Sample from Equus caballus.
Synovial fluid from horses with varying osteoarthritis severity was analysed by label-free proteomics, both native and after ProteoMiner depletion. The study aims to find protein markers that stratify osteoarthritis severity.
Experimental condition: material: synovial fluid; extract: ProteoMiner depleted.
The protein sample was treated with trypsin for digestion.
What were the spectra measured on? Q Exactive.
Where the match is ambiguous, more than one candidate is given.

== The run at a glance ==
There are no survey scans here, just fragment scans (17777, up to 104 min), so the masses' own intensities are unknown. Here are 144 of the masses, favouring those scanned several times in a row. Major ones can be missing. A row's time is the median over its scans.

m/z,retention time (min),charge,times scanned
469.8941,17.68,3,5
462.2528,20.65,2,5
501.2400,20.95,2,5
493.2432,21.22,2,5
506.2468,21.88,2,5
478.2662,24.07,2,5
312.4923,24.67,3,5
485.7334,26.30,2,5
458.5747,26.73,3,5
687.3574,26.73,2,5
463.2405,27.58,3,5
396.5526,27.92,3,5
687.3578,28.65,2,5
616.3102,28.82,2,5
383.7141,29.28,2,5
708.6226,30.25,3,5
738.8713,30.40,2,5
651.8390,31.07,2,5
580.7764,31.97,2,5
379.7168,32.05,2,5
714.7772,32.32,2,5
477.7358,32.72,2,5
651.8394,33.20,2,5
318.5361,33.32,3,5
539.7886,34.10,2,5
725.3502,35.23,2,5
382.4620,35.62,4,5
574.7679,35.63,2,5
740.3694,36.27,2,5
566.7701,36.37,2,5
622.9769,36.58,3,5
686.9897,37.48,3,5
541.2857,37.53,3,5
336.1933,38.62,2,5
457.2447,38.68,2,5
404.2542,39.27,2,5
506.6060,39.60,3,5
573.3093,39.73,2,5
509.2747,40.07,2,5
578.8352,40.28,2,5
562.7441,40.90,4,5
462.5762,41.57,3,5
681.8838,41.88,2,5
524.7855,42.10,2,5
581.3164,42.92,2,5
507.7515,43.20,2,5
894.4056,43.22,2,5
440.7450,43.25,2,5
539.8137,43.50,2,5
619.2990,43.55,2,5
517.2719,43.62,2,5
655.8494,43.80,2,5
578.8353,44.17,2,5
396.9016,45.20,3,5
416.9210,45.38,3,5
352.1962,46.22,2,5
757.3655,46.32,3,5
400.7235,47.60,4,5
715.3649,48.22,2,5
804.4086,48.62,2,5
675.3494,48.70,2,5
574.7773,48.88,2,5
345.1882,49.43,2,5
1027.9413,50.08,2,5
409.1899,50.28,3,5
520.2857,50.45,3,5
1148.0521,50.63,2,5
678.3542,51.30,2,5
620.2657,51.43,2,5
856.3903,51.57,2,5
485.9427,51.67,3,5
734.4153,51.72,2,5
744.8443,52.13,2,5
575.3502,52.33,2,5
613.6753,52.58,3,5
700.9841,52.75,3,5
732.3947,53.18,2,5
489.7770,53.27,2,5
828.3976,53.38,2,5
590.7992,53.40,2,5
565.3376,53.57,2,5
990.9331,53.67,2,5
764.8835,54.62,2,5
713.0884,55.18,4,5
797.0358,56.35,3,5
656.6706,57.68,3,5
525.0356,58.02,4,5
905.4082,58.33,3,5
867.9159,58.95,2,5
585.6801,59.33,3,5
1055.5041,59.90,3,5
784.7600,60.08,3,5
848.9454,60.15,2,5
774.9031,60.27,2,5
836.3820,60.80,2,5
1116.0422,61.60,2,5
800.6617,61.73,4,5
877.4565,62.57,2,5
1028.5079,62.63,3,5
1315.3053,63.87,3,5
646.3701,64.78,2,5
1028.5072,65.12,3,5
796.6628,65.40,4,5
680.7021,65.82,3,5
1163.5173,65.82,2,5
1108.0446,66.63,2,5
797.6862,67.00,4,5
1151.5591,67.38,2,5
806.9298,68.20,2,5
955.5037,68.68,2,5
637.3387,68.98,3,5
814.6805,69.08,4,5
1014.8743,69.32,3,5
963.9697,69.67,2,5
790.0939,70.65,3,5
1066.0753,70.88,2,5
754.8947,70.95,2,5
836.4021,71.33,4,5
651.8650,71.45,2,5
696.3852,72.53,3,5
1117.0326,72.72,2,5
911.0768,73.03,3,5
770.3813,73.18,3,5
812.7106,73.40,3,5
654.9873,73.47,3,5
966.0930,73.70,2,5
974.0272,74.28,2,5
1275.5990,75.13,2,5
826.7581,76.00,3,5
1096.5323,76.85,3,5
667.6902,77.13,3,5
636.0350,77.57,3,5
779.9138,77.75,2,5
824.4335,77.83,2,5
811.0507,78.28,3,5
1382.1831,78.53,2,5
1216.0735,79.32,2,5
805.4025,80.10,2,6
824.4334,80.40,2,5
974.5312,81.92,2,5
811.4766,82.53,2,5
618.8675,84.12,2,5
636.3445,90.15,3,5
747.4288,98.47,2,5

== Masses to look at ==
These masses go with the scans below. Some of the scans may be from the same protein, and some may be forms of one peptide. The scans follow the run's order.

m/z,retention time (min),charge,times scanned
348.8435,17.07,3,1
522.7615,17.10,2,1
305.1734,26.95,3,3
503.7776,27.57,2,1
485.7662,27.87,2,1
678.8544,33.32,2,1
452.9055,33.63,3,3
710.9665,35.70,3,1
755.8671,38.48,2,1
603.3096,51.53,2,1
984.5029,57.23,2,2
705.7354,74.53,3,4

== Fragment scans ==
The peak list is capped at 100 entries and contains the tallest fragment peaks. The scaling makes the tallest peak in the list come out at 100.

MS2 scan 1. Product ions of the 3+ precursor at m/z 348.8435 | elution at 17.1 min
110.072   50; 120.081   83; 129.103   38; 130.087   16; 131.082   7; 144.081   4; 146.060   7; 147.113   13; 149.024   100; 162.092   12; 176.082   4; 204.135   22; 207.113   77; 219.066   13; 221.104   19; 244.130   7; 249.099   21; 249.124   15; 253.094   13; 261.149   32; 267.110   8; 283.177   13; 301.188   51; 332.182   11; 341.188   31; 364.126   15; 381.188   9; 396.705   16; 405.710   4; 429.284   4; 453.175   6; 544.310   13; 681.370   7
Ions assigned: [(110.072, "H immonium"), (120.081, "F immonium"), (129.103, "y1-H2O"), (130.087, "y1-NH3"), (147.113, "y1"), (204.135, "y2"), (207.113, "a2"), (244.130, "int. DK"), (249.099, "int. EH-H2O"), (253.094, "int. HD"), (267.110, "int. EH"), (283.177, "y3-H2O"), (301.188, "y3"), (332.182, "y6-H2O 2+"), (341.188, "y6 2+"), (381.188, "int. HDK"), (396.705, "y7-H2O 2+"), (405.710, "y7 2+"), (429.284, "y4"), (544.310, "y5"), (681.370, "y6")]
ID: SFEHDKPGK - firm, 99%

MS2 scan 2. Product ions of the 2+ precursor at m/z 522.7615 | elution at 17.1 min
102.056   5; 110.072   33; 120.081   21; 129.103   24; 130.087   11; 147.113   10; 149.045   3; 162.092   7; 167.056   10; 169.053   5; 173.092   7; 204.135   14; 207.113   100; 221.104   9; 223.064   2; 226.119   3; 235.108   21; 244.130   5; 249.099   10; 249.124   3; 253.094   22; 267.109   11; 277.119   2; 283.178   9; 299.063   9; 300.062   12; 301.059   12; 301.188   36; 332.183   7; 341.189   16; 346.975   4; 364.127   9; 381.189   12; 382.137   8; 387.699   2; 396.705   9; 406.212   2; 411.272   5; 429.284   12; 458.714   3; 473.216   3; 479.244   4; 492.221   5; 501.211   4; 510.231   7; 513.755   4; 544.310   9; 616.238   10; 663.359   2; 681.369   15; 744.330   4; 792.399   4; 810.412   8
Same neutral mass as scan 1, in a different charge state and at about the same time. The peaks in common include that scan's y1, y2, y3, y4, y5, y6 and y6 2+.
Ions assigned: [(102.056, "E immonium"), (110.072, "H immonium"), (120.081, "F immonium"), (129.103, "y1-H2O"), (130.087, "y1-NH3"), (147.113, "y1"), (204.135, "y2"), (207.113, "a2"), (235.108, "b2"), (244.130, "int. DK"), (249.099, "int. EH-H2O"), (249.124, "int. FE-CO"), (253.094, "int. HD"), (267.109, "int. EH"), (277.119, "int. FE"), (283.178, "y3-H2O"), (301.188, "y3"), (332.183, "y6-H2O 2+"), (341.189, "y6 2+"), (364.127, "int. EHD-H2O"), (381.189, "int. HDK"), (382.137, "int. EHD"), (396.705, "y7-H2O 2+"), (411.272, "y4-H2O"), (429.284, "y4"), (473.216, "a4"), (479.244, "y8 2+"), (501.211, "b4"), (510.231, "int. EHDK"), (513.755, "prec-H2O 2+"), (544.310, "y5"), (616.238, "b5"), (663.359, "y6-H2O"), (681.369, "y6"), (744.330, "b6"), (792.399, "y7-H2O"), (810.412, "y7")]
ID: SFEHDKPGK - firm, 99%

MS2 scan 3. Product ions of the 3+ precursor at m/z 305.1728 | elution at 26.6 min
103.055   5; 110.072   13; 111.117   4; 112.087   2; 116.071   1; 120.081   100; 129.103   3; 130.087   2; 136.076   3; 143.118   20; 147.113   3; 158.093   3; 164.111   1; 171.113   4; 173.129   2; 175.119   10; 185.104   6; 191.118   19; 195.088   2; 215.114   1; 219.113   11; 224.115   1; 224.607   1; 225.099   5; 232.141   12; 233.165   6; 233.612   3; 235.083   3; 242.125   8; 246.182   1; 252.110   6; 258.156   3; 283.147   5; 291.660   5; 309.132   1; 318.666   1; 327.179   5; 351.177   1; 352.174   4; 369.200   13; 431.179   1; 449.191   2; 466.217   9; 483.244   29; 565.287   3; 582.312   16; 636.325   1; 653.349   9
Ions assigned: [(110.072, "H immonium"), (112.087, "R-NH3 immonium"), (120.081, "F immonium"), (143.118, "int. AV-CO"), (158.093, "y1-NH3"), (171.113, "int. AV"), (175.119, "y1"), (185.104, "y3 2+"), (191.118, "int. FA-CO"), (195.088, "int. HG"), (215.114, "y2-NH3"), (219.113, "int. FA"), (224.115, "int. NH-CO"), (232.141, "y2"), (233.165, "a2"), (233.612, "y4-NH3 2+"), (242.125, "y4 2+"), (252.110, "int. NH"), (283.147, "y5-NH3 2+"), (291.660, "y5 2+"), (309.132, "int. NHG"), (318.666, "y6-NH3 2+"), (327.179, "y6 2+"), (351.177, "int. VNH"), (352.174, "y3-NH3"), (369.200, "y3"), (466.217, "y4-NH3"), (483.244, "y4"), (565.287, "y5-NH3"), (582.312, "y5"), (636.325, "y6-NH3"), (653.349, "y6")]
ID: IFAVNHGR - firm, 99%

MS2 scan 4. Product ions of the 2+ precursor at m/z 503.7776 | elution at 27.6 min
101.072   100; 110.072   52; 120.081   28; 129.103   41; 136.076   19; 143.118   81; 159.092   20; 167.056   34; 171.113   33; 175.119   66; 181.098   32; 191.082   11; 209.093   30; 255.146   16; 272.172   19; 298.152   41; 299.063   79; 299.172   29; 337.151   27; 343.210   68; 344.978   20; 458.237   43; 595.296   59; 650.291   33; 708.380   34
Ions assigned: [(101.072, "Q immonium"), (110.072, "H immonium"), (143.118, "a2"), (171.113, "b2"), (175.119, "y1"), (255.146, "y2-NH3"), (272.172, "y2"), (298.152, "y5 2+"), (299.172, "b3"), (343.210, "y3"), (458.237, "y4"), (595.296, "y5"), (708.380, "y6")]
ID: GLQLHDAPR - firm, 99%

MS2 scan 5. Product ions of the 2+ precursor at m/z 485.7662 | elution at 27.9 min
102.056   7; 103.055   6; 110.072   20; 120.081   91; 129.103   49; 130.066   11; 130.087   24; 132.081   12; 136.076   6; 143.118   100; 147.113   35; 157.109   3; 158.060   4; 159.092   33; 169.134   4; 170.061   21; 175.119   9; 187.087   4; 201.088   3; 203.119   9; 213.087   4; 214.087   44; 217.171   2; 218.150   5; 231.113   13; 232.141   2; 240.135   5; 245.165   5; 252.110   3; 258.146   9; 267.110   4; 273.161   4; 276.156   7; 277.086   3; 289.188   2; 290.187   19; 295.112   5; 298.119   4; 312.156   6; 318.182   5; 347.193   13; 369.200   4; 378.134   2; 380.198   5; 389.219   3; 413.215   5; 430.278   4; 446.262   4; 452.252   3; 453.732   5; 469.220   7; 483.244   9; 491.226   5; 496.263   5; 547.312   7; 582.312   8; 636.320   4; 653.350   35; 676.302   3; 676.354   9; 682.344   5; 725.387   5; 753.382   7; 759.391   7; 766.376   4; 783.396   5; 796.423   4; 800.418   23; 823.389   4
Against scan 3, the neutral mass is about 57.02 Da heavier. Recurring here: scan 3's y1, y2, y3, y4, y5 and y6.
Ions assigned: [(110.072, "H immonium"), (120.081, "F immonium"), (143.118, "a1"), (157.109, "y1-H2O"), (175.119, "y1"), (232.141, "y2"), (252.110, "int. NH"), (290.187, "a2"), (318.182, "b2"), (369.200, "y3"), (389.219, "b3"), (483.244, "y4"), (582.312, "y5"), (636.320, "y6-NH3"), (653.350, "y6"), (783.396, "y7-NH3"), (800.418, "y7")]
ID: (cam)-IFAVNHGR - fair, 80%

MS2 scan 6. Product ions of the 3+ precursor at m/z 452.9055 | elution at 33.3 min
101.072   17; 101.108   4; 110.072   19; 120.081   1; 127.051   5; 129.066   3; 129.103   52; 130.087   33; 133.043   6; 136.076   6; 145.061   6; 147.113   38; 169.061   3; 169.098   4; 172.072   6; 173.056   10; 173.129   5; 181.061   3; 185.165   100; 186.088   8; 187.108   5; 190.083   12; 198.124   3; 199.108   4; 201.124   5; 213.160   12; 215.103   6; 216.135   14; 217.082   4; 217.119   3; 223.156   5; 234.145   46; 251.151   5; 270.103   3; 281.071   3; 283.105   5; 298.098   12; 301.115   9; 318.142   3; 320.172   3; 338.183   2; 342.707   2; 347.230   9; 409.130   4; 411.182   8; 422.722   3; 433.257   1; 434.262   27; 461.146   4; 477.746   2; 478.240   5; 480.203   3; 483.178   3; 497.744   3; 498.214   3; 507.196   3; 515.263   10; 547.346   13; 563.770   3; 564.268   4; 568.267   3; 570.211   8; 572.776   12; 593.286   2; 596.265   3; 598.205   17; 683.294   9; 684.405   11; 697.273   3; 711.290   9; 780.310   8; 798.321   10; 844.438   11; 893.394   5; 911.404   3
Ions assigned: [(101.072, "Q immonium"), (101.108, "K immonium"), (110.072, "H immonium"), (129.103, "y1-H2O"), (130.087, "y1-NH3"), (133.043, "C(cam) immonium"), (145.061, "int. DG-CO"), (147.113, "y1"), (173.056, "int. DG"), (173.129, "int. IS-CO"), (185.165, "a2"), (186.088, "int. GQ"), (187.108, "int. VD-CO"), (201.124, "int. IS"), (213.160, "b2"), (215.103, "int. VD"), (216.135, "y2-H2O"), (217.119, "y2-NH3"), (223.156, "int. HI-CO"), (234.145, "y2"), (251.151, "int. HI"), (270.103, "int. C(cam)H-CO"), (298.098, "int. C(cam)H"), (301.115, "int. DGQ"), (320.172, "int. HIS-H2O"), (338.183, "int. HIS"), (342.707, "y6 2+"), (347.230, "y3"), (411.182, "int. C(cam)HI"), (422.722, "y7 2+"), (434.262, "y4"), (461.146, "int. DGQC(cam)"), (477.746, "y8-H2O 2+"), (478.240, "y8-NH3 2+"), (483.178, "int. GQC(cam)H"), (498.214, "int. C(cam)HIS"), (515.263, "y9 2+"), (547.346, "y5"), (563.770, "y10-H2O 2+"), (564.268, "y10-NH3 2+"), (572.776, "y10 2+"), (684.405, "y6"), (844.438, "y7")]
ID: LVDGQC(cam)HISLSK - firm, 99%

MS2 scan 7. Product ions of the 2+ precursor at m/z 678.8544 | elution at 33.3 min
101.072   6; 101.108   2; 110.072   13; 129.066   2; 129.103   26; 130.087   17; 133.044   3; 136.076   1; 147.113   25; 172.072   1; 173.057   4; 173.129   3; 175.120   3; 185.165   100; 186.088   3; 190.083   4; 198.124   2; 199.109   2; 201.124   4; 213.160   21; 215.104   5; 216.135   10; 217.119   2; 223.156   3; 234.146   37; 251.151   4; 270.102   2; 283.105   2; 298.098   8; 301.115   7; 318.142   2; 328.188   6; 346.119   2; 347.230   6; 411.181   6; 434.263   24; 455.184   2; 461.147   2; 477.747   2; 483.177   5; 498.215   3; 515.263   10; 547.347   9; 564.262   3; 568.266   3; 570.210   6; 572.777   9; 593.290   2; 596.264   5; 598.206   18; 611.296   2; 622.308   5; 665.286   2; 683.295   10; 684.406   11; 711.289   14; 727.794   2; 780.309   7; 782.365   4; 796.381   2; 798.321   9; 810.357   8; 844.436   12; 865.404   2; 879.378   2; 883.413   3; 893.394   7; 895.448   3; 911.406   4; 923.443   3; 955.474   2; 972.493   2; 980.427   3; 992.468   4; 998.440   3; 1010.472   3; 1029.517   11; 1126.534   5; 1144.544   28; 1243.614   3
Same neutral mass as scan 6, at another charge and at about the same time. Shared peaks include scan 6's y2, y3, y4, y5, y6, y7, y9 2+ and y10 2+.
Ions assigned: [(101.072, "Q immonium"), (101.108, "K immonium"), (110.072, "H immonium"), (129.103, "y1-H2O"), (130.087, "y1-NH3"), (133.044, "C(cam) immonium"), (147.113, "y1"), (173.057, "int. DG"), (173.129, "int. IS-CO"), (185.165, "a2"), (186.088, "int. GQ"), (201.124, "int. IS"), (213.160, "b2"), (215.104, "int. VD"), (216.135, "y2-H2O"), (217.119, "y2-NH3"), (223.156, "int. HI-CO"), (234.146, "y2"), (251.151, "int. HI"), (270.102, "int. C(cam)H-CO"), (298.098, "int. C(cam)H"), (301.115, "int. DGQ"), (328.188, "b3"), (346.119, "int. GQC(cam)"), (347.230, "y3"), (411.181, "int. C(cam)HI"), (434.263, "y4"), (461.147, "int. DGQC(cam)"), (477.747, "y8-H2O 2+"), (483.177, "int. GQC(cam)H"), (498.215, "int. C(cam)HIS"), (515.263, "y9 2+"), (547.347, "y5"), (564.262, "y10-NH3 2+"), (572.777, "y10 2+"), (622.308, "y11 2+"), (684.406, "y6"), (782.365, "a7"), (810.357, "b7"), (844.436, "y7"), (895.448, "a8"), (923.443, "b8"), (955.474, "y8-NH3"), (972.493, "y8"), (992.468, "b9-H2O"), (1010.472, "b9"), (1029.517, "y9"), (1126.534, "y10-H2O"), (1144.544, "y10"), (1243.614, "y11")]
ID: LVDGQC(cam)HISLSK - firm, 99%

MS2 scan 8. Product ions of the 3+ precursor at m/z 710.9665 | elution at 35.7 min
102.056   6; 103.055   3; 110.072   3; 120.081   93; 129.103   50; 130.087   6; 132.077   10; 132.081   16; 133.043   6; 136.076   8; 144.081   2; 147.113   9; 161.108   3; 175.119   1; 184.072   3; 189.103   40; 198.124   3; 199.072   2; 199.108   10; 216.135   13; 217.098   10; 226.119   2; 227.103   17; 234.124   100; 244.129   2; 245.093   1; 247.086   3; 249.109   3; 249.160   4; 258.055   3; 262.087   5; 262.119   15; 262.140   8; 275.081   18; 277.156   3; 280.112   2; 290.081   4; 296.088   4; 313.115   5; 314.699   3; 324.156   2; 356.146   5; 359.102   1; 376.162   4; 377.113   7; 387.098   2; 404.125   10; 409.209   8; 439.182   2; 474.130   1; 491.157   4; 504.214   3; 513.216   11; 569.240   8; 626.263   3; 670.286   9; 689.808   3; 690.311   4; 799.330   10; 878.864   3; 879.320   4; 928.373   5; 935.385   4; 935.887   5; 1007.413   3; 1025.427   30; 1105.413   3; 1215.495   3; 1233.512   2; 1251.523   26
Ions assigned: [(102.056, "E immonium"), (120.081, "F immonium"), (129.103, "y1-H2O"), (130.087, "y1-NH3"), (133.043, "C(cam) immonium"), (147.113, "y1"), (198.124, "int. SK-H2O"), (199.108, "int. PE-CO"), (216.135, "int. SK"), (227.103, "int. PE"), (234.124, "a2"), (244.129, "y2-H2O"), (247.086, "int. NC(cam)-CO"), (262.087, "int. TC(cam)"), (262.119, "b2"), (262.140, "y2"), (275.081, "int. NC(cam)"), (290.081, "int. C(cam)E"), (324.156, "int. PEP"), (356.146, "int. EPE"), (359.102, "int. C(cam)ES-H2O"), (376.162, "b3"), (377.113, "int. C(cam)ES"), (404.125, "int. NC(cam)E"), (409.209, "y3"), (491.157, "int. NC(cam)ES"), (504.214, "y8-H2O 2+"), (513.216, "y8 2+"), (569.240, "y4"), (626.263, "y10 2+"), (670.286, "y5"), (690.311, "y11 2+"), (799.330, "y6"), (928.373, "y7"), (935.385, "b15 2+"), (935.887, "b15 2+ isotope"), (1007.413, "y8-H2O"), (1025.427, "y8"), (1233.512, "y10-H2O"), (1251.523, "y10")]
ID: (cam)-GFNC(cam)ESKPEPEETC(cam)FDK - fair, 70%

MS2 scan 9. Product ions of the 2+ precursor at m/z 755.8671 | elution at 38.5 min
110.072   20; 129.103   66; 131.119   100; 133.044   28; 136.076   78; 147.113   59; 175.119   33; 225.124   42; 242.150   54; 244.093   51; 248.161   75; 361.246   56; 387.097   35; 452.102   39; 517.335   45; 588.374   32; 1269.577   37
Ions assigned: [(129.103, "y1-H2O"), (133.044, "C(cam) immonium"), (136.076, "Y immonium"), (147.113, "y1"), (225.124, "b2-NH3"), (242.150, "b2"), (244.093, "int. QD"), (248.161, "y2"), (361.246, "y3"), (517.335, "y5"), (588.374, "y6"), (1269.577, "y11")]
ID: IQDC(cam)YNEAGVITK - firm, 99%

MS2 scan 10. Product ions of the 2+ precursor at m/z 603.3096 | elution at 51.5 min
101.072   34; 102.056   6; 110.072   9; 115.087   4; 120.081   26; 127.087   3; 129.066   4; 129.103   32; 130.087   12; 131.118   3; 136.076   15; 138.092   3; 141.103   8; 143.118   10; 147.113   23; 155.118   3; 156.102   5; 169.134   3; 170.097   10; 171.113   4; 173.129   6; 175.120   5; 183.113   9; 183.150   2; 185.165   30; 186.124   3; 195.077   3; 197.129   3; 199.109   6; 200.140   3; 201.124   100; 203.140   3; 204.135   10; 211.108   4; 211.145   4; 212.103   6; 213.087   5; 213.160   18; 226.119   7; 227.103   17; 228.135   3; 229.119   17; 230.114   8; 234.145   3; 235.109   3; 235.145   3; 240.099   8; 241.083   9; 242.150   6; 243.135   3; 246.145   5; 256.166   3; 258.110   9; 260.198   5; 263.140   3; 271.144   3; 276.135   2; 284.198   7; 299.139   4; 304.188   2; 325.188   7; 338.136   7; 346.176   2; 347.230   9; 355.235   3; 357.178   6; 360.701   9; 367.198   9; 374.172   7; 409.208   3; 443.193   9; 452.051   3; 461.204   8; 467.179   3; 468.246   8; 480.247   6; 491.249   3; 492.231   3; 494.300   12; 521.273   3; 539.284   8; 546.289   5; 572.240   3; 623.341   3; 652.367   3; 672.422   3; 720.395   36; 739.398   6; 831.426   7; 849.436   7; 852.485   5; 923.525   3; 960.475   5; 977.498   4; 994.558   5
Ions assigned: [(101.072, "Q immonium"), (102.056, "E immonium"), (120.081, "F immonium"), (129.103, "y1-H2O"), (130.087, "y1-NH3"), (147.113, "y1"), (201.124, "a2"), (211.108, "b2-H2O"), (229.119, "b2"), (260.198, "y2"), (347.230, "y3"), (357.178, "b3"), (360.701, "y6 2+"), (374.172, "int. PEF"), (461.204, "int. PEFS"), (468.246, "int. LQEP"), (480.247, "y8-H2O 2+"), (494.300, "y4"), (623.341, "y5"), (720.395, "y6"), (831.426, "y7-H2O"), (849.436, "y7"), (960.475, "y8-NH3"), (977.498, "y8")]
ID: DLQEPEFSIK - firm, 99%

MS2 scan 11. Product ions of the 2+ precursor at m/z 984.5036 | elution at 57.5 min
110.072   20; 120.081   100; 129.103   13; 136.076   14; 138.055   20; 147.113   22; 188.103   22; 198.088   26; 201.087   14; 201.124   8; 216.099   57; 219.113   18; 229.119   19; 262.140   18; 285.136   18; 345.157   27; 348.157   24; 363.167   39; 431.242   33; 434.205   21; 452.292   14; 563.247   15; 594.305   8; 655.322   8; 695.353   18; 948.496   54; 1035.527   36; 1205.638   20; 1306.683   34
Ions assigned: [(110.072, "H immonium"), (120.081, "F immonium"), (129.103, "y1-H2O"), (136.076, "Y immonium"), (147.113, "y1"), (188.103, "a2"), (198.088, "b2-H2O"), (201.087, "int. AE"), (201.124, "int. VT"), (216.099, "b2"), (219.113, "int. FA"), (229.119, "int. EV"), (285.136, "int. HF"), (345.157, "b3-H2O"), (348.157, "int. FAE"), (363.167, "b3"), (431.242, "y3"), (434.205, "b4"), (563.247, "b5"), (594.305, "y4"), (655.322, "int. PGVTYH"), (695.353, "y5"), (948.496, "y8"), (1035.527, "y9"), (1205.638, "y11"), (1306.683, "y12")]
ID: NTFAEVTGLSPGVTYHFK - firm, 99%

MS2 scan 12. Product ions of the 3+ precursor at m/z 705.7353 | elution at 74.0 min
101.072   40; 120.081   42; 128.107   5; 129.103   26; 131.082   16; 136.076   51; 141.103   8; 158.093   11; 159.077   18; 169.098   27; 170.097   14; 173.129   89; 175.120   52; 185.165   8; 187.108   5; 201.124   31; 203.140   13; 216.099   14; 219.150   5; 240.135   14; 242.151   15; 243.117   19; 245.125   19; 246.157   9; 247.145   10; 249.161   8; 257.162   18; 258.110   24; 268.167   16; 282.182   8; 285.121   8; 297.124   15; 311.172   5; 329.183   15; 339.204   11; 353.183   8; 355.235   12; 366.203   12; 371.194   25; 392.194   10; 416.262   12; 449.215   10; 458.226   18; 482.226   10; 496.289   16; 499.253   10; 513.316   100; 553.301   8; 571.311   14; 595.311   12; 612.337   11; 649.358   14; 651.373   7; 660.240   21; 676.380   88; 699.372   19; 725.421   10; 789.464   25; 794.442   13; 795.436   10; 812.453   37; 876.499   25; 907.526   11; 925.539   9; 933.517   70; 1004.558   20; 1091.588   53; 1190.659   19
Ions assigned: [(101.072, "Q immonium"), (131.082, "int. SA-CO"), (136.076, "Y immonium"), (141.103, "int. PA-CO"), (158.093, "y1-NH3"), (159.077, "int. SA"), (169.098, "int. PA"), (173.129, "a2"), (175.120, "y1"), (187.108, "int. VS"), (201.124, "b2"), (216.099, "int. SAG"), (242.151, "int. LQ"), (246.157, "y2"), (257.162, "y5 2+"), (258.110, "int. QE"), (268.167, "int. PAV"), (311.172, "b3-H2O"), (329.183, "b3"), (339.204, "int. PAVA"), (353.183, "int. QEL-H2O"), (355.235, "int. LQL"), (371.194, "int. QEL"), (416.262, "y4"), (458.226, "b4"), (496.289, "y5-NH3"), (499.253, "int. QELQ"), (513.316, "y5"), (553.301, "b5-H2O"), (571.311, "b5"), (676.380, "y6"), (699.372, "b6"), (789.464, "y7"), (794.442, "b7-H2O"), (812.453, "b7"), (876.499, "y8"), (907.526, "b8-H2O"), (925.539, "b8"), (933.517, "y9"), (1004.558, "y10"), (1091.588, "y11"), (1190.659, "y12")]
ID: TVQELQLLVSAGSLYPAVAR - fair, 75%

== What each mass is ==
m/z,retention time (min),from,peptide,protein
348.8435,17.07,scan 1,SFEHDKPGK,PON1
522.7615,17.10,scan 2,SFEHDKPGK,PON1
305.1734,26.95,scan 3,IFAVNHGR,FN1
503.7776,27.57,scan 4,GLQLHDAPR,C4a anaphylatoxin (A0A9L0R7H5)
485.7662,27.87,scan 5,(cam)-IFAVNHGR (uncertain),"FN1, if the peptide is right"
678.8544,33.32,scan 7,LVDGQC(cam)HISLSK,C4a anaphylatoxin (A0A9L0R7H5)
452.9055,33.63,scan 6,LVDGQC(cam)HISLSK,C4a anaphylatoxin (A0A9L0R7H5)
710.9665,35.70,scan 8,(cam)-GFNC(cam)ESKPEPEETC(cam)FDK (uncertain),"FN1, if the peptide is right"
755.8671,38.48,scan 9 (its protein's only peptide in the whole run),IQDC(cam)YNEAGVITK,Major allergen I polypeptide chain 2-like (A0A9L0QWX5) (rests on one peptide)
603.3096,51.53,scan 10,DLQEPEFSIK,HNMT
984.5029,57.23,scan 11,NTFAEVTGLSPGVTYHFK,FN1
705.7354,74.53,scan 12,TVQELQLLVSAGSLYPAVAR (uncertain),-

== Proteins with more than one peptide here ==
- Scans 3 and 11: 2 peptides of Fibronectin (FN1, Q28377). These scans cover residues 959-984 of its 2477 residues. Scans 5 and 8 may belong here too.
- Scans 4, 6 and 7: 2 peptides of C4a anaphylatoxin (LOC100059239, A0A9L0R7H5). These scans cover residues 40-48 and 305-316 of its 1744 residues.